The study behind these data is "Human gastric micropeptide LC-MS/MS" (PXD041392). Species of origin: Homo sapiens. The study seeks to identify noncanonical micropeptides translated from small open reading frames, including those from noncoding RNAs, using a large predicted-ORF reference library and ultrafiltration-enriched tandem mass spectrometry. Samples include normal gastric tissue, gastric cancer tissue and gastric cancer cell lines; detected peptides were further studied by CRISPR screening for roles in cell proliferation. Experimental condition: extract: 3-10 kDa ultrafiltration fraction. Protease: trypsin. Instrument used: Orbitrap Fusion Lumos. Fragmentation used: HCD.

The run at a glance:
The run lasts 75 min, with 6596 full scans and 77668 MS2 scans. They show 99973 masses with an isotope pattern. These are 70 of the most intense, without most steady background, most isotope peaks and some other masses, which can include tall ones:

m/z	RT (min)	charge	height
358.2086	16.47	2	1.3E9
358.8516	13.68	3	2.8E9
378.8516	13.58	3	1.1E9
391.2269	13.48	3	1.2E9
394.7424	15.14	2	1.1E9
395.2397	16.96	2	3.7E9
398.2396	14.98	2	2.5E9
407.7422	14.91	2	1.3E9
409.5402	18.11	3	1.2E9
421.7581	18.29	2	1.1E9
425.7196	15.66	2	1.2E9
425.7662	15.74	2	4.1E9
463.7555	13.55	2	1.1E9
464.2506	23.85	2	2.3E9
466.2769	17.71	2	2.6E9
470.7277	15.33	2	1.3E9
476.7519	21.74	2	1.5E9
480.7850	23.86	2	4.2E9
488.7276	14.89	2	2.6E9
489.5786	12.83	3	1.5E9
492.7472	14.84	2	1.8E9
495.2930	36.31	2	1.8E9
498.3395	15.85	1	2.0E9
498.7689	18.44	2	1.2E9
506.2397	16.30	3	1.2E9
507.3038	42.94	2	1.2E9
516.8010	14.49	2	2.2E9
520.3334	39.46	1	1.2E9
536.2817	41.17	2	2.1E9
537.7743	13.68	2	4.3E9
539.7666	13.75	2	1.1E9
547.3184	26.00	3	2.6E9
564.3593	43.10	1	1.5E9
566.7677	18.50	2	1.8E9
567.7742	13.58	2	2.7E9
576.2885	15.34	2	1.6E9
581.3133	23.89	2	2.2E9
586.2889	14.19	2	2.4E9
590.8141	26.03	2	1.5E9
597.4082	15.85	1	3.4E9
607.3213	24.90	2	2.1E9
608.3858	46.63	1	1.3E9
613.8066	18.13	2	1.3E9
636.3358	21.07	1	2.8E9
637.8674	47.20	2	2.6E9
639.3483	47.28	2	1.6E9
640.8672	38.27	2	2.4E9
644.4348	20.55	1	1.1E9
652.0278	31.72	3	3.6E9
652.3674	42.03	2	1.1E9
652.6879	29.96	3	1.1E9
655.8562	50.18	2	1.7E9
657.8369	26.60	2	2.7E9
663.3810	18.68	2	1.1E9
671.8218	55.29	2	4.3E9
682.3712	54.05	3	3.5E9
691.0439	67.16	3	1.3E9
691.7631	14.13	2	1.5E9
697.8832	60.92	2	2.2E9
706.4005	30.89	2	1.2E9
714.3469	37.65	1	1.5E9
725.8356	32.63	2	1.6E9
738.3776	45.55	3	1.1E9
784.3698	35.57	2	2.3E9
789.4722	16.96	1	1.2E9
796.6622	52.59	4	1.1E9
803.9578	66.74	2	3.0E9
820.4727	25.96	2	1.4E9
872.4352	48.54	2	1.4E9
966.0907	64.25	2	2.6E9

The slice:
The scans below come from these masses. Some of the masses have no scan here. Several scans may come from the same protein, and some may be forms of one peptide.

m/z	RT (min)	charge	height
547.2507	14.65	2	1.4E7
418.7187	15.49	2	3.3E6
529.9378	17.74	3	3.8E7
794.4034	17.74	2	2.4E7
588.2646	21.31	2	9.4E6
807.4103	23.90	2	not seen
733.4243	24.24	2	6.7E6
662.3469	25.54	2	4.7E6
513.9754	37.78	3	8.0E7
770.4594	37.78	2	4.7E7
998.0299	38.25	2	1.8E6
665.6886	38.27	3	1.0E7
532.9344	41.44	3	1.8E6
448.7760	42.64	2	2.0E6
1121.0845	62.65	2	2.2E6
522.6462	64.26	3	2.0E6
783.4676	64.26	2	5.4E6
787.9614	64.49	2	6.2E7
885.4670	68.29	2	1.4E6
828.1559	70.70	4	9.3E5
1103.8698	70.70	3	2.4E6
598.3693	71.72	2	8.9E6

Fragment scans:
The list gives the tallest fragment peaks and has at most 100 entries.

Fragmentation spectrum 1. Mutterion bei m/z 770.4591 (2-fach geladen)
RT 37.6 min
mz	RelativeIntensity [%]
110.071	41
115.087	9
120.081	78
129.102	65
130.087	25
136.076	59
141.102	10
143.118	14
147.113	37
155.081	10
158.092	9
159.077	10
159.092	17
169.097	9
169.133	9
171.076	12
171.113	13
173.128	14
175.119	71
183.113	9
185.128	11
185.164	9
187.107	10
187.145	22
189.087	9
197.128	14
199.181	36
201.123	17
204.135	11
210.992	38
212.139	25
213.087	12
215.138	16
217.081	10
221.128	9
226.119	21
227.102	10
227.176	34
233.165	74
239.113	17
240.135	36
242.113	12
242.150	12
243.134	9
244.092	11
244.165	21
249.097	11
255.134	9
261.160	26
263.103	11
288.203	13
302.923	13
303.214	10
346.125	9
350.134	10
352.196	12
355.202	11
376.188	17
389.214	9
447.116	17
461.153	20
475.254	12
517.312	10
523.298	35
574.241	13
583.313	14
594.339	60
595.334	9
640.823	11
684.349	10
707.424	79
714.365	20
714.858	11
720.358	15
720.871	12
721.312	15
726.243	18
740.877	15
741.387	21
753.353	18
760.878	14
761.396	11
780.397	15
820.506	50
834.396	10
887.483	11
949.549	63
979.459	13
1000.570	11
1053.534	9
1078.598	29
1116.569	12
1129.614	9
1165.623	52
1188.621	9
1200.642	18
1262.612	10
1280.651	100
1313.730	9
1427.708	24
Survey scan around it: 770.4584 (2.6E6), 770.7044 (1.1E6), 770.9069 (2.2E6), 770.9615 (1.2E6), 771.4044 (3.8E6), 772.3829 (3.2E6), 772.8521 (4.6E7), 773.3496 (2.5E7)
Top candidate: ILLAELEQLKGQGK 90%
Fragment assignments: 147.113 = y1, 204.135 = y2, 389.214 = y4, 517.312 = y5, 887.483 = y8, 1000.570 = y9, 1129.614 = y10, 1200.642 = y11, 1313.730 = y12, 227.176 = b2, 129.102 = y1-H2O, 130.087 = y1-NH3, 187.107 = y2-NH3, 199.181 = a2
Probable co-eluting peptide: IFDSEEILAGYKR (2+, m/z 770.91): 175.119 = y1, 261.160 = b2, 303.214 = y2, 376.188 = b3, 523.298 = y4, 820.506 = y7, 949.549 = y8, 1165.623 = y10, 1280.651 = y11, 1427.708 = y12

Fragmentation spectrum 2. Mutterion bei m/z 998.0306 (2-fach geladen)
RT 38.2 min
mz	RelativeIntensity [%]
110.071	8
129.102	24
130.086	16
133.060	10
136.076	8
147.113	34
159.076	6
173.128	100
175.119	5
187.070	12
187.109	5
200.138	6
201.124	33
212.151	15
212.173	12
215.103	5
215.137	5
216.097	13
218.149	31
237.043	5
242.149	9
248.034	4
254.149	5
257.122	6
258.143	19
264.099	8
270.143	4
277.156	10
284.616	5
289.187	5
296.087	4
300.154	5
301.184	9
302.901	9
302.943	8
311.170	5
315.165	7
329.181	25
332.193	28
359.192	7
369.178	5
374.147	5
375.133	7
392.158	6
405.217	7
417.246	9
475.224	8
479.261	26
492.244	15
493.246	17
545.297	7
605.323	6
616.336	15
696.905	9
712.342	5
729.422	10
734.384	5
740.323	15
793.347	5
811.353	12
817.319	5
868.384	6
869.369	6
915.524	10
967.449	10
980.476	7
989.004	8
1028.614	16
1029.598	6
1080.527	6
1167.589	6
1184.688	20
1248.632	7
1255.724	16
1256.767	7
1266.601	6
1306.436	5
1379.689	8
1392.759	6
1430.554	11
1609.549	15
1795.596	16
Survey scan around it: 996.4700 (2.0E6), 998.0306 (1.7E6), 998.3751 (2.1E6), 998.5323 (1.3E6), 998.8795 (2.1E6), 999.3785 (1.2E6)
Top candidate: GTLSDEHAGVISVLAQQAAK 99%
Fragment assignments: 147.113 = y1, 218.149 = y2, 289.187 = y3, 417.246 = y4, 545.297 = y5, 616.336 = y6, 729.422 = y7, 915.524 = y9, 1028.614 = y10, 1184.688 = y12, 1255.724 = y13, 696.905 = y14^2+, 159.076 = b2, 359.192 = b4, 740.323 = b7, 811.353 = b8, 868.384 = b9, 967.449 = b10, 1080.527 = b11, 129.102 = y1-H2O, 130.086 = y1-NH3, 200.138 = y2-H2O, 201.124 = y2-NH3, 254.149 = b3-H2O, 793.347 = b8-H2O, 475.224 = b10-H2O^2+, 1248.632 = b13-H2O, 110.071 = Imm-H

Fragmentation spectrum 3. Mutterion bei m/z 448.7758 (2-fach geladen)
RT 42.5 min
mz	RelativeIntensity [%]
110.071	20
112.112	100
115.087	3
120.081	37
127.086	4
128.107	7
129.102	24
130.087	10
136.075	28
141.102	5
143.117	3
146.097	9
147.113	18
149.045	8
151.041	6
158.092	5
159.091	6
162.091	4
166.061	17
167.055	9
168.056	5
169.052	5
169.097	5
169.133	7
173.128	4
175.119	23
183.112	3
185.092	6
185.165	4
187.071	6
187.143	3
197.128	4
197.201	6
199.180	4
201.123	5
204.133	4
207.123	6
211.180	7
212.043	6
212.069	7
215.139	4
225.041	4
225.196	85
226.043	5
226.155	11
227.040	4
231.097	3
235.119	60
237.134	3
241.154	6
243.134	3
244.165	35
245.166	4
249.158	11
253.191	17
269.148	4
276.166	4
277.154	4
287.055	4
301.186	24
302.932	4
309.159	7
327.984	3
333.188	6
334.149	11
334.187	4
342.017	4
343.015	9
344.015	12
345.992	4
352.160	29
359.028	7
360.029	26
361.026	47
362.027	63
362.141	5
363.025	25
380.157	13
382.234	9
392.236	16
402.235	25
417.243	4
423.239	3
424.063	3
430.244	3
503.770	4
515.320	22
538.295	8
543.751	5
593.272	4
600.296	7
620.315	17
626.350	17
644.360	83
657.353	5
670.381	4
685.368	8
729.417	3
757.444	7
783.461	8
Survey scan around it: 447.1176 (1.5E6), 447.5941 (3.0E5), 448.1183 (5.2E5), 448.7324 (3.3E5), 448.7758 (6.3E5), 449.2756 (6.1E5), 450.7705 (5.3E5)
Top candidate: [Delta:H(2)C(2)]-LLELTGPK 85%; else other 15%
Fragment assignments: 147.113 = y1, 244.165 = y2, 301.186 = y3, 402.235 = y4, 515.320 = y5, 644.360 = y6, 757.444 = y7, 253.191 = b2, 382.234 = b3, 129.102 = y1-H2O, 130.087 = y1-NH3, 226.155 = y2-H2O, 249.158 = y5-H2O^2+, 626.350 = y6-H2O, 112.112 = a1, 225.196 = a2, 245.166 = y2 iso1

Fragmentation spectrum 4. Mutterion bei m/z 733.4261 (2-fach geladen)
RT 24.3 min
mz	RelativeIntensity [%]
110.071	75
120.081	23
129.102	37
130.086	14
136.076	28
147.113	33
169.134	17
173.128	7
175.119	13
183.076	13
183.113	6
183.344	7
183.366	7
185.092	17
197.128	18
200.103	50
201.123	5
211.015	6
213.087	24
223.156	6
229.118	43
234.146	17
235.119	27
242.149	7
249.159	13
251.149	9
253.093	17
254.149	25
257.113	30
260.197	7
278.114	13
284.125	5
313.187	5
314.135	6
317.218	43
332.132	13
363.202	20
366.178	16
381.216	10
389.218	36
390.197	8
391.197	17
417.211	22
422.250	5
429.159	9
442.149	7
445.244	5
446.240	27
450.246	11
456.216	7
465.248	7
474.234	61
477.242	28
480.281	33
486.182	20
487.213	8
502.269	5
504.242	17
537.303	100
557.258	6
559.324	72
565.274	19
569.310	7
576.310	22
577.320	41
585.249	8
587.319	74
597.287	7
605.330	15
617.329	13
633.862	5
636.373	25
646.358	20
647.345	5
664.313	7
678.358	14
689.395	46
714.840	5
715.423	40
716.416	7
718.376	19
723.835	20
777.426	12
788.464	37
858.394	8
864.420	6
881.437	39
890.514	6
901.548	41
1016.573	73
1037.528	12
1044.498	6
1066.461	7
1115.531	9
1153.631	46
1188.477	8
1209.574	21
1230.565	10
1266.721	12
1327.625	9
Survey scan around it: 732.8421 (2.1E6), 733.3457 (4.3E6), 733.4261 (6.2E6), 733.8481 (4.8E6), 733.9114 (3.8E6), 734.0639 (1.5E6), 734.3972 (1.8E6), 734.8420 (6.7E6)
Top candidate: AKIHDIVLVGGSTR 99%
Fragment assignments: 175.119 = y1, 363.202 = y3, 477.242 = y5, 576.310 = y6, 689.395 = y7, 788.464 = y8, 901.548 = y9, 1016.573 = y10, 1153.631 = y11, 577.320 = y11^2+, 1266.721 = y12, 633.862 = y12^2+, 183.113 = b2-NH3, 366.178 = int IHD, 465.248 = int HDIV, 110.071 = Imm-H
Probable co-eluting peptide: HPDASVNFSEFSK (2+, m/z 732.84): 147.113 = y1, 234.146 = y2, 235.119 = b2, 381.216 = y3, 597.287 = y5, 858.394 = y7, 1044.498 = y9, 1115.531 = y10, 1230.565 = y11, 1327.625 = y12

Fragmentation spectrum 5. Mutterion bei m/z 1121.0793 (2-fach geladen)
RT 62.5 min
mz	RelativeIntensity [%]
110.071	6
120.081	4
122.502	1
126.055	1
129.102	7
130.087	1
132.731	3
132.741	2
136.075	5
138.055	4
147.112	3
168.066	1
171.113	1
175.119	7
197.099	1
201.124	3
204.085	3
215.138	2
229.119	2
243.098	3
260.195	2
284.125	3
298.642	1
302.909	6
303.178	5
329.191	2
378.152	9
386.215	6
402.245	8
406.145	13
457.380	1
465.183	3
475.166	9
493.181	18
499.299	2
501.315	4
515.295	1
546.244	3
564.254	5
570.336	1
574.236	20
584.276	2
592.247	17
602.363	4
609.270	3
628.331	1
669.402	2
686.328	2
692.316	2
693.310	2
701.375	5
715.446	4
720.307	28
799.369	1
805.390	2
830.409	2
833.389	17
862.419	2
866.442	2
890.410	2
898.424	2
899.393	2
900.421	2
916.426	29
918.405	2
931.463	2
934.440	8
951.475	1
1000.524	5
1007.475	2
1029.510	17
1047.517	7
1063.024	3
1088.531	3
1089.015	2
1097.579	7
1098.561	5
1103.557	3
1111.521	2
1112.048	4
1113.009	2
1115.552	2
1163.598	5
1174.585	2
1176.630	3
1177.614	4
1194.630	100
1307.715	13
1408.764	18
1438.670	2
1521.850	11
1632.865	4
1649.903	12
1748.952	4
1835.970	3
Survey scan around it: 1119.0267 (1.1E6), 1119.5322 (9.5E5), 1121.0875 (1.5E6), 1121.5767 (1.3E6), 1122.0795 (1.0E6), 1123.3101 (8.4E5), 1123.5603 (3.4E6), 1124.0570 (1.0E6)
Top candidate: N[Ammonia-loss]NGHSVQLTLPPGLEMALGPGR 35%; else NN[Ammonia-loss]GHSVQLTLPPGLEMALGPGR 35%; else other 30%
Fragment assignments (first sequence): 175.119 = y1, 329.191 = y3, 386.215 = y4, 499.299 = y5, 570.336 = y6, 701.375 = y7, 1000.524 = y10, 1097.579 = y11, 1194.630 = y12, 1307.715 = y13, 1408.764 = y14, 1521.850 = y15, 1649.903 = y16, 406.145 = b4, 493.181 = b5, 592.247 = b6, 720.307 = b7, 833.389 = b8, 934.440 = b9, 1047.517 = b10, 1176.630 = y12-H2O, 1177.614 = y12-NH3, 1632.865 = y16-NH3, 475.166 = b5-H2O, 574.236 = b6-H2O, 916.426 = b9-H2O, 1029.510 = b10-H2O, 378.152 = a4, 465.183 = a5, 564.254 = a6, 805.390 = a8, 171.113 = int GL, 215.138 = int LT, 110.071 = Imm-H

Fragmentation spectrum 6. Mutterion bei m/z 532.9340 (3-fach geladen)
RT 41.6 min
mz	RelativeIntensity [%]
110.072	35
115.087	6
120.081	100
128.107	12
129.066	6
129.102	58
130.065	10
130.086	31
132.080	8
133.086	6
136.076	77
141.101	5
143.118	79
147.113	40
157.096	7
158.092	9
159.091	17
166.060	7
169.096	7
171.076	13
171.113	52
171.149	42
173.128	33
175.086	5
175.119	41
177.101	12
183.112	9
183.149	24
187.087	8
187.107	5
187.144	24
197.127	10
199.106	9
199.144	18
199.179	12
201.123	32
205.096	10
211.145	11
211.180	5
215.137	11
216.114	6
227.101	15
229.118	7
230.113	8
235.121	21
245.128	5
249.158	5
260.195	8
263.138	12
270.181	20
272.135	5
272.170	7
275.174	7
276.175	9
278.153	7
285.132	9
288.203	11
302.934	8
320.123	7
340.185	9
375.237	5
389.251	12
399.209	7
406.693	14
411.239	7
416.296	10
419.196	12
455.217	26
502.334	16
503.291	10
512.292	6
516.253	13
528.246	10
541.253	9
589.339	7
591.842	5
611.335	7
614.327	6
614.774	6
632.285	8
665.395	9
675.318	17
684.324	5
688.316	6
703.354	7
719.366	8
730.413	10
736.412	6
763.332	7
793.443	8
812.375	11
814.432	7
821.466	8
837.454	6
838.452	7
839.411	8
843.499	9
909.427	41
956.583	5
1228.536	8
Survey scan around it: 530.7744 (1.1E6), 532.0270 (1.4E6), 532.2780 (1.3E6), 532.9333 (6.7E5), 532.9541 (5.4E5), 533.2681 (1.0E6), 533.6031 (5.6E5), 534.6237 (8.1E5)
Top candidate: AVVVGFDPHFSYMK 99%
Fragment assignments: 147.113 = y1, 278.153 = y2, 528.246 = y4, 675.318 = y5, 812.375 = y6, 406.693 = y6^2+, 909.427 = y7, 455.217 = y7^2+, 1228.536 = y10, 614.774 = y10^2+, 171.113 = b2, 270.181 = b3, 129.102 = y1-H2O, 130.086 = y1-NH3, 143.118 = a2, 320.123 = int GFD, 632.285 = int PHFSY, 110.072 = Imm-H, 120.081 = Imm-F, 136.076 = Imm-Y

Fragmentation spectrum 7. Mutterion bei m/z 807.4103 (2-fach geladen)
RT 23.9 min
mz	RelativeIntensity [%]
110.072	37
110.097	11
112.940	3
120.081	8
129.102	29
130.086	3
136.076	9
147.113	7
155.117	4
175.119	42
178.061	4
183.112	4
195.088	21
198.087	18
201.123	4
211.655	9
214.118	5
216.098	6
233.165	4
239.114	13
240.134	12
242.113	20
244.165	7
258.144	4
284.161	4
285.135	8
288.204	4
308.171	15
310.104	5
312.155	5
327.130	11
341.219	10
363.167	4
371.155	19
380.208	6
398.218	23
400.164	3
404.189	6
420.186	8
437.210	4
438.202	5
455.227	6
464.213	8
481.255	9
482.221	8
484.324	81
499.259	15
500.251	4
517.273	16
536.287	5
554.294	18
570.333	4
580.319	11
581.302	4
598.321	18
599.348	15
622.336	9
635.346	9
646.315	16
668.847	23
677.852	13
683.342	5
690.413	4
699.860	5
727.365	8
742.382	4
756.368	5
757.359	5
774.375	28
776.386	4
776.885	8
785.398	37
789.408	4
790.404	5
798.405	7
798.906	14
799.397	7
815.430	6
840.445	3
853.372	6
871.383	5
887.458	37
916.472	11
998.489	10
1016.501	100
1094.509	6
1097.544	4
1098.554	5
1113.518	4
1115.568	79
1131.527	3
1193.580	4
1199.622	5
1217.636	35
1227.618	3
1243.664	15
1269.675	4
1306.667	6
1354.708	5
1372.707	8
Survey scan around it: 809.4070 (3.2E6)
Top candidate: [Delta:H(2)C(2)]-TNEKVELQELNDR 85%; else other 15%
Fragment assignments: 175.119 = y1, 404.189 = y3, 517.273 = y4, 646.315 = y5, 774.375 = y6, 887.458 = y7, 1016.501 = y8, 1115.568 = y9, 1243.664 = y10, 622.336 = y10^2+, 1372.707 = y11, 242.113 = b2, 371.155 = b3, 598.321 = b5, 727.365 = b6, 840.445 = b7, 1097.544 = b9, 499.259 = y4-H2O, 500.251 = y4-NH3, 756.368 = y6-H2O, 998.489 = y8-H2O, 1354.708 = y11-H2O, 677.852 = y11-H2O^2+, 482.221 = b4-NH3, 1306.667 = b11-H2O, 214.118 = a2, 798.405 = precursor-H2O^2+, 240.134 = int EK-H2O, 258.144 = int EK, 798.906 = precursor-H2O^2+ iso1, 1098.554 = b9 iso1

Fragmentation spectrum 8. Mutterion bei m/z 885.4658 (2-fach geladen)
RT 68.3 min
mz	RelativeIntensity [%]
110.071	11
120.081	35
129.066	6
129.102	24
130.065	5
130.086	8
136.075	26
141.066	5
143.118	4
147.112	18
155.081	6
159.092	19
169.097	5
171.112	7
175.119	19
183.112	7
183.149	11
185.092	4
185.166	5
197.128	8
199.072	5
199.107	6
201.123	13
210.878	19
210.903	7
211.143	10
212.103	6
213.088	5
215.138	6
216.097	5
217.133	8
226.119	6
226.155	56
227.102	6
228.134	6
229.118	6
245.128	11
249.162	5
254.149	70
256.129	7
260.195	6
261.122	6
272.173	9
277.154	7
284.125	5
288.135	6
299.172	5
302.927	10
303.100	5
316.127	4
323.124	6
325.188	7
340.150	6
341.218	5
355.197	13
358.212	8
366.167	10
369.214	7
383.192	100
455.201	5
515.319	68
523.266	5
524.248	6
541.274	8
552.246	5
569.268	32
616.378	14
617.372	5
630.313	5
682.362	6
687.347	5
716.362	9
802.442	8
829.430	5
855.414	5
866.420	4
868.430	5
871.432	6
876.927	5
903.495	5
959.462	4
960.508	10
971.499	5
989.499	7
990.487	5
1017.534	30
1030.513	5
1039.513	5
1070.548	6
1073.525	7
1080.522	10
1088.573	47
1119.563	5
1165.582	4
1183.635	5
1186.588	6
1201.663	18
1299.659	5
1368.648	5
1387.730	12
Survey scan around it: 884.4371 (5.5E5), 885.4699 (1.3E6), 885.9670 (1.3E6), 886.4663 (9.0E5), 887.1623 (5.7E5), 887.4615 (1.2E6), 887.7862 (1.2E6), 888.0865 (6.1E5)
Top candidate: [Delta:H(2)C(2)]-NLEWIAGGTWTPSALK 85%; else other 15%
Fragment assignments: 147.112 = y1, 260.195 = y2, 515.319 = y5, 616.378 = y6, 802.442 = y7, 903.495 = y8, 960.508 = y9, 1017.534 = y10, 1088.573 = y11, 1201.663 = y12, 1387.730 = y13, 141.066 = b1, 254.149 = b2, 383.192 = b3, 569.268 = b4, 682.362 = b5, 129.102 = y1-H2O, 130.086 = y1-NH3, 1070.548 = y11-H2O, 1183.635 = y12-H2O, 366.167 = b3-NH3, 552.246 = b4-NH3, 226.155 = a2, 355.197 = a3, 541.274 = a4, 129.066 = int AG, 171.112 = int TP-CO, 185.092 = int PS, 199.107 = int TP, 216.097 = int GGT, 256.129 = int PSA, 288.135 = int TW, 299.172 = int IAGG, 316.127 = int EW, 369.214 = int PSAL, 159.092 = Imm-W

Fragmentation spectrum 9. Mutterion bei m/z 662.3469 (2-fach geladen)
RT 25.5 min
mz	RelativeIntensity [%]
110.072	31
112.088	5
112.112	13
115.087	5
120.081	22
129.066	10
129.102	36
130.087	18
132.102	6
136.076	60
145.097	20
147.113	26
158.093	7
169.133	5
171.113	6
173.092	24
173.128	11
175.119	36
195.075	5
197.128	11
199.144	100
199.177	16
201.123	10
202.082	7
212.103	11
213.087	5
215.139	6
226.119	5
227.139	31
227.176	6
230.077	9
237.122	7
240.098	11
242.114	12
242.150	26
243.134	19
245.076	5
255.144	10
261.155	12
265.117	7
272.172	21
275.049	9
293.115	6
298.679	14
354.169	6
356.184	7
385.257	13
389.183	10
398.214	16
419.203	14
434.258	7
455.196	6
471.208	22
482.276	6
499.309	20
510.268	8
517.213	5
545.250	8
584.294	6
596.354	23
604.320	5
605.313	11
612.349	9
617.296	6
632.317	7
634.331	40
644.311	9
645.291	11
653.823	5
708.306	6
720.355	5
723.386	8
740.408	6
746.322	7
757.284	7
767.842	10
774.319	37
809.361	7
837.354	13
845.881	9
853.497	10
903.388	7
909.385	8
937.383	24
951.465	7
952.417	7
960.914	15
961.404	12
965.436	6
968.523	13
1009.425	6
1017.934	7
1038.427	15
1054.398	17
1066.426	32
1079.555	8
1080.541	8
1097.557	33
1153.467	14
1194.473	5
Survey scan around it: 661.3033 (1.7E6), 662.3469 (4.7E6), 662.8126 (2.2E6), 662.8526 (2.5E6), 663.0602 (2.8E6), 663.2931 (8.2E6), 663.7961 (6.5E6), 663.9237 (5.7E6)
Top candidate: [Delta:H(2)C(2)]-SLEDLQLTHNK 75%; else other 25%
Fragment assignments: 147.113 = y1, 261.155 = y2, 398.214 = y3, 612.349 = y5, 740.408 = y6, 853.497 = y7, 968.523 = y8, 1097.557 = y9, 227.139 = b2, 356.184 = b3, 471.208 = b4, 584.294 = b5, 129.102 = y1-H2O, 130.087 = y1-NH3, 723.386 = y6-NH3, 1079.555 = y9-H2O, 1080.541 = y9-NH3, 199.144 = a2, 110.072 = Imm-H

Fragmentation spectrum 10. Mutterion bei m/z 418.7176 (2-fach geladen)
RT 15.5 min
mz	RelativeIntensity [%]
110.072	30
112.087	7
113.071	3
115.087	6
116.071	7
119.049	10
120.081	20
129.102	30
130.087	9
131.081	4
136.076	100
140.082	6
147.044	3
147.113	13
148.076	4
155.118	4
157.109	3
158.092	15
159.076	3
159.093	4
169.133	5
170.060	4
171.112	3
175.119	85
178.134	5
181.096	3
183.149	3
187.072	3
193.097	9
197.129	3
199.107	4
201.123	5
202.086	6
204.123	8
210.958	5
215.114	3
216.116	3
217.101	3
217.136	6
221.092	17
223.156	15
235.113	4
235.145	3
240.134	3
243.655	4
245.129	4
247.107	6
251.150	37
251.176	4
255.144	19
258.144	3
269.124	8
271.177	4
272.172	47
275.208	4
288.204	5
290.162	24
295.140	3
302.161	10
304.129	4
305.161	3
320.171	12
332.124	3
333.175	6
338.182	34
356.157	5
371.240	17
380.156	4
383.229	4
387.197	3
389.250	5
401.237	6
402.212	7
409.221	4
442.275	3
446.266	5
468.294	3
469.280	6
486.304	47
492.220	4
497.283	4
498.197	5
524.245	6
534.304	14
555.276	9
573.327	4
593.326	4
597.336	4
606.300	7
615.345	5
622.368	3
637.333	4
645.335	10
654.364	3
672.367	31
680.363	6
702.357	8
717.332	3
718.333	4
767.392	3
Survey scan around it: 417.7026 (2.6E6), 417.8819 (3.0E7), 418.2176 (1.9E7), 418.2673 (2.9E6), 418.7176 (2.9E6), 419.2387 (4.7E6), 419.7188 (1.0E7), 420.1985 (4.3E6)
Top candidate: no confident match

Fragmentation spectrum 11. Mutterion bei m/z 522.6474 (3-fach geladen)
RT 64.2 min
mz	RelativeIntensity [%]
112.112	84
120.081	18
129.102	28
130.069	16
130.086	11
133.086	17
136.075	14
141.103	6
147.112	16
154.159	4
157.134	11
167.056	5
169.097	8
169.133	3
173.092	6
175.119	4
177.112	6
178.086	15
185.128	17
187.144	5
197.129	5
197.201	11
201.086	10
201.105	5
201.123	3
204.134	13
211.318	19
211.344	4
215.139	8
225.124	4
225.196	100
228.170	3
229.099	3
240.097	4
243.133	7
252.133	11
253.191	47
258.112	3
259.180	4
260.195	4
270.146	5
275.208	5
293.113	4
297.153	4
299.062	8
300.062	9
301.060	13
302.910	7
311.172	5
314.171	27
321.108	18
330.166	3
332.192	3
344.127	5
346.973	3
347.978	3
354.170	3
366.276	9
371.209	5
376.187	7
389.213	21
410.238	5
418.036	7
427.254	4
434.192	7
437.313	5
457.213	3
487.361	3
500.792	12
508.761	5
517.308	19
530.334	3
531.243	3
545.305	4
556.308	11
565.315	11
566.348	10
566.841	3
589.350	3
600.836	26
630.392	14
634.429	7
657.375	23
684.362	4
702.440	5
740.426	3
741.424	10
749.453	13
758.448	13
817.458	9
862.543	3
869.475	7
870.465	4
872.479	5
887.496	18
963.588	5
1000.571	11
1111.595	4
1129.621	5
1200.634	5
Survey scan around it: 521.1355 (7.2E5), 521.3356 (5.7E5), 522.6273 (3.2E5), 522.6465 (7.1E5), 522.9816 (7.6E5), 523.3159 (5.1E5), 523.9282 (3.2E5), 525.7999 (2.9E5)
Compared with scan 1, the neutral mass is about 26.02 Da heavier. Shared peaks include scan 1's y1, y2, y4, y5, y8, y9 and y10. Shifted by that mass: that scan's b2 to 253.191.
Top candidate: [Delta:H(2)C(2)]-ILLAELEQLKGQGK 85%; else other 15%
Fragment assignments: 147.112 = y1, 204.134 = y2, 332.192 = y3, 389.213 = y4, 517.308 = y5, 630.392 = y6, 758.448 = y7, 887.496 = y8, 1000.571 = y9, 500.792 = y9^2+, 1129.621 = y10, 565.315 = y10^2+, 600.836 = y11^2+, 657.375 = y12^2+, 253.191 = b2, 366.276 = b3, 437.313 = b4, 566.348 = b5, 129.102 = y1-H2O, 130.086 = y1-NH3, 741.424 = y7-NH3, 869.475 = y8-H2O, 870.465 = y8-NH3, 1111.595 = y10-H2O, 556.308 = y10-H2O^2+, 112.112 = a1, 225.196 = a2, 157.134 = int LA-CO, 173.092 = int AE-CO, 185.128 = int LA, 201.086 = int AE, 215.139 = int EL-CO, 225.124 = int EL-H2O, 243.133 = int EL, 314.171 = int LAE, 427.254 = int LLAE

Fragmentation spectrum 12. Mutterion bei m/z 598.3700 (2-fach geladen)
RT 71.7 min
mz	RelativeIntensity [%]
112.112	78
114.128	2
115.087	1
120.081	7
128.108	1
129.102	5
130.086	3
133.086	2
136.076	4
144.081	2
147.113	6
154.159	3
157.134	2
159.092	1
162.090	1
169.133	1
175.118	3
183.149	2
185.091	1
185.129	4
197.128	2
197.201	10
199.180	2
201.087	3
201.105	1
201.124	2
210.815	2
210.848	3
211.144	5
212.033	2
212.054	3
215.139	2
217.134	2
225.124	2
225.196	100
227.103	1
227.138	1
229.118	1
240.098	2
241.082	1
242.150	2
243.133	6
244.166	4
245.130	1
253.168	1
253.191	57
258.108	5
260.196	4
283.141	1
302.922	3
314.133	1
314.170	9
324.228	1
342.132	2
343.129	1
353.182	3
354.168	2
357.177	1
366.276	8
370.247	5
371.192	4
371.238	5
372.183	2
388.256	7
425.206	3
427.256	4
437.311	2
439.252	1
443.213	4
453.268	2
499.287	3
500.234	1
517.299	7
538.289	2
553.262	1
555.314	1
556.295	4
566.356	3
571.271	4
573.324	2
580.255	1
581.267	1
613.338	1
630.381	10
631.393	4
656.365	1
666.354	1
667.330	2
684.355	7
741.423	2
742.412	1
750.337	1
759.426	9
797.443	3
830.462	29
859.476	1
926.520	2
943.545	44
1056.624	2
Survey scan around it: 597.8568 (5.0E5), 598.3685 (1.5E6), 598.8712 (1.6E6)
Relative to scan 11, this peptide measures about 370.19 Da lighter. The peaks in common include scan 11's b2, b3, b4, b5 and y1. Shifted by that mass: that scan's y6 to 260.196 (y2 here), y7 to 388.256 (y3 here), y8 to 517.299 (y4 here), y9 to 630.381 (y5 here), y10 to 759.426 (y6 here).
Top candidate: [Delta:H(2)C(2)]-ILLAELEQLK 85%; else other 15%
Fragment assignments: 147.113 = y1, 260.196 = y2, 388.256 = y3, 517.299 = y4, 630.381 = y5, 759.426 = y6, 830.462 = y7, 943.545 = y8, 1056.624 = y9, 253.191 = b2, 366.276 = b3, 437.311 = b4, 566.356 = b5, 129.102 = y1-H2O, 130.086 = y1-NH3, 370.247 = y3-H2O, 499.287 = y4-H2O, 741.423 = y6-H2O, 926.520 = y8-NH3, 112.112 = a1, 225.196 = a2, 157.134 = int LA-CO, 185.129 = int LA, 201.087 = int AE, 215.139 = int EL-CO, 225.124 = int EL-H2O, 240.098 = int EQ-H2O, 242.150 = int QL, 243.133 = int EL, 258.108 = int EQ, 314.170 = int LAE, 353.182 = int LEQ-H2O, 371.192 = int LEQ, 427.256 = int LLAE, 443.213 = int AELE, 500.234 = int ELEQ

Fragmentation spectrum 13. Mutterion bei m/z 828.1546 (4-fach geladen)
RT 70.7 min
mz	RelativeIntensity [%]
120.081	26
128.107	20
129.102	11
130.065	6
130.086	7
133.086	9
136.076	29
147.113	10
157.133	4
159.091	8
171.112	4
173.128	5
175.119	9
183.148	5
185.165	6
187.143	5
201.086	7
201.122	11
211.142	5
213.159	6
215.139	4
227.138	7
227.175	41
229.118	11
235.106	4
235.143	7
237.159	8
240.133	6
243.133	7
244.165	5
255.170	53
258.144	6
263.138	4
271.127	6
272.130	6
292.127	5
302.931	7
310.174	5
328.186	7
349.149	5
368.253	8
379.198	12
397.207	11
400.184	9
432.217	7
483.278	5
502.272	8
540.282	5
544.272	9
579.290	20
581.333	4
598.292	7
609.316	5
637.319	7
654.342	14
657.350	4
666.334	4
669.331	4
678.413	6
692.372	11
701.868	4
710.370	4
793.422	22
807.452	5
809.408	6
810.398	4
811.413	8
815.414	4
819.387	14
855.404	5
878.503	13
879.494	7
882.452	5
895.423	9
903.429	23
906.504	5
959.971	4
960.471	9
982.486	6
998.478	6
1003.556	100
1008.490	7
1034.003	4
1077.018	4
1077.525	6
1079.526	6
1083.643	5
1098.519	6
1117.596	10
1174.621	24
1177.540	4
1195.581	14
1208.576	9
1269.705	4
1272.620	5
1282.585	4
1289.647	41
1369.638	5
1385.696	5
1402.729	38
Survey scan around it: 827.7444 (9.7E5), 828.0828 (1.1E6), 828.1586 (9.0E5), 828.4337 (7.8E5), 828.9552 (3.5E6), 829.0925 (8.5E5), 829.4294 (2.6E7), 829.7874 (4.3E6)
Top candidate: EPPPVYPDLAEVVGYQWSSPSEATESFLSK 90%
Fragment assignments: 147.113 = y1, 581.333 = y5, 710.370 = y6, 811.413 = y7, 882.452 = y8, 1098.519 = y10, 1195.581 = y11, 598.292 = y11^2+, 1282.585 = y12, 1369.638 = y13, 895.423 = b8, 1008.490 = b9, 1079.526 = b10, 1208.576 = b11, 129.102 = y1-H2O, 130.086 = y1-NH3, 692.372 = y6-H2O, 397.207 = y7-H2O^2+, 502.272 = b5-H2O, 1289.647 = b12-H2O, 310.174 = int EVV-H2O, 328.186 = int EVV, 349.149 = int GYQ, 120.081 = Imm-F, 136.076 = Imm-Y, 159.091 = Imm-W

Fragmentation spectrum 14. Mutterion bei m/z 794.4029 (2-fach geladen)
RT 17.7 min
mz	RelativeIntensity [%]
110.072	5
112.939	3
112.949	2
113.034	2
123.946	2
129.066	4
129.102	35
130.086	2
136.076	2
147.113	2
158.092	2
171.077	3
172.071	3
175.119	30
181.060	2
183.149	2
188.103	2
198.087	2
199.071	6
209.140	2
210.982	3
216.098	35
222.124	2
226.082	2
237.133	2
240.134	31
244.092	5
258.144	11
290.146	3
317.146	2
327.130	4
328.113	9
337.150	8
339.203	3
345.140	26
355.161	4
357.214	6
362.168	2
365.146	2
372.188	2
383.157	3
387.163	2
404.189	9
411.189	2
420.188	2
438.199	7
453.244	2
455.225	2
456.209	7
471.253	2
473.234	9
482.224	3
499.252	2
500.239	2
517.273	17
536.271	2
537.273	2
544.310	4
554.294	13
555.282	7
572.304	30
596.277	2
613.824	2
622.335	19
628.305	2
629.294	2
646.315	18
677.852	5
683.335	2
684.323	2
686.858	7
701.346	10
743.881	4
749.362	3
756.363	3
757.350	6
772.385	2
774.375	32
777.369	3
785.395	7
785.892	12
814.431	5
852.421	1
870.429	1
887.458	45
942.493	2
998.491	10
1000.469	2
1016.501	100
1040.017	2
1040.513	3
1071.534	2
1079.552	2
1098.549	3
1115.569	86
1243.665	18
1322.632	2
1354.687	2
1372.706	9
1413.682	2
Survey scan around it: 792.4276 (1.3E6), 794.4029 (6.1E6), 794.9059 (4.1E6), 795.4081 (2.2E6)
Compared with scan 7, this peptide measures about 26.01 Da lighter. The peaks in common include that scan's y5, y6, y7, y8, y9, y10, y10^2+ and y11. Shifted by that mass: that scan's b2 to 216.098, b3 to 345.140, b5 to 572.304, b6 to 701.346, b7 to 814.431.
Top candidate: TNEKVELQELNDR 99%
Fragment assignments: 175.119 = y1, 290.146 = y2, 404.189 = y3, 517.273 = y4, 646.315 = y5, 774.375 = y6, 887.458 = y7, 1016.501 = y8, 1115.569 = y9, 1243.665 = y10, 622.335 = y10^2+, 1372.706 = y11, 686.858 = y11^2+, 743.881 = y12^2+, 216.098 = b2, 345.140 = b3, 473.234 = b4, 572.304 = b5, 701.346 = b6, 814.431 = b7, 942.493 = b8, 1071.534 = b9, 536.271 = b9^2+, 1413.682 = b12, 158.092 = y1-NH3, 387.163 = y3-NH3, 628.305 = y5-H2O, 629.294 = y5-NH3, 756.363 = y6-H2O, 757.350 = y6-NH3, 870.429 = y7-NH3, 998.491 = y8-H2O, 1098.549 = y9-NH3, 613.824 = y10-NH3^2+, 1354.687 = y11-H2O, 677.852 = y11-H2O^2+, 198.087 = b2-H2O, 199.071 = b2-NH3, 327.130 = b3-H2O, 328.113 = b3-NH3, 455.225 = b4-H2O, 456.209 = b4-NH3, 554.294 = b5-H2O, 555.282 = b5-NH3, 683.335 = b6-H2O, 684.323 = b6-NH3, 188.103 = a2, 317.146 = a3, 544.310 = a5, 785.395 = precursor-H2O^2+, 785.892 = precursor-NH3^2+, 226.082 = int NE-H2O, 240.134 = int EK-H2O, 244.092 = int NE, 258.144 = int EK, 339.203 = int EKV-H2O, 357.214 = int EKV, 372.188 = int NEK, 471.253 = int NEKV, 500.239 = int ELQE

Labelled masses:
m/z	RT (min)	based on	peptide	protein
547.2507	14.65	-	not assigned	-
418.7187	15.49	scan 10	not assigned	-
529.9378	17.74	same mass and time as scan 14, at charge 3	TNEKVELQELNDR	VIM (or a close relative)
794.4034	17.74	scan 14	TNEKVELQELNDR	VIM (or a close relative)
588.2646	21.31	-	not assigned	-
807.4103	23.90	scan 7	[Delta:H(2)C(2)]-TNEKVELQELNDR	VIM (or a close relative)
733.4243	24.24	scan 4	AKIHDIVLVGGSTR	HSPA1L
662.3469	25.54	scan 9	[Delta:H(2)C(2)]-SLEDLQLTHNK (uncertain)	LUM, if the peptide is right
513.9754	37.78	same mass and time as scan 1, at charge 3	ILLAELEQLKGQGK	VIM
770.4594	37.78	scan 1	ILLAELEQLKGQGK	VIM
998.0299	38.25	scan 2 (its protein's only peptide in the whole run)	GTLSDEHAGVISVLAQQAAK	LAMTOR5 (rests on one peptide)
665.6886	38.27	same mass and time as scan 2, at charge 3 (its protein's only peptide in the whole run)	GTLSDEHAGVISVLAQQAAK	LAMTOR5 (rests on one peptide)
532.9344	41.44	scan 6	AVVVGFDPHFSYMK	PGP
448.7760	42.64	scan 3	[Delta:H(2)C(2)]-LLELTGPK	A1BG
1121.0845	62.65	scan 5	N[Ammonia-loss]NGHSVQLTLPPGLEMALGPGR (only a guess)	CA9, if the peptide is right
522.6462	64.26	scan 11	[Delta:H(2)C(2)]-ILLAELEQLKGQGK	VIM
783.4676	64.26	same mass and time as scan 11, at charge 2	[Delta:H(2)C(2)]-ILLAELEQLKGQGK	VIM
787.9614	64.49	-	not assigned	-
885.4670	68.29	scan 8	[Delta:H(2)C(2)]-NLEWIAGGTWTPSALK	COL6A2
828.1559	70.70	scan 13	EPPPVYPDLAEVVGYQWSSPSEATESFLSK	NUDT19
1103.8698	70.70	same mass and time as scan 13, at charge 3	EPPPVYPDLAEVVGYQWSSPSEATESFLSK	NUDT19
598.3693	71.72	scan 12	[Delta:H(2)C(2)]-ILLAELEQLK	VIM

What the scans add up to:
- Scans 1, 7, 11, 12 and 14: 3 peptides of Vimentin (VIM, P08670). These scans cover residues 101-113 and 130-143 of its 466 residues. 1 of the peptides could also come from a close relative.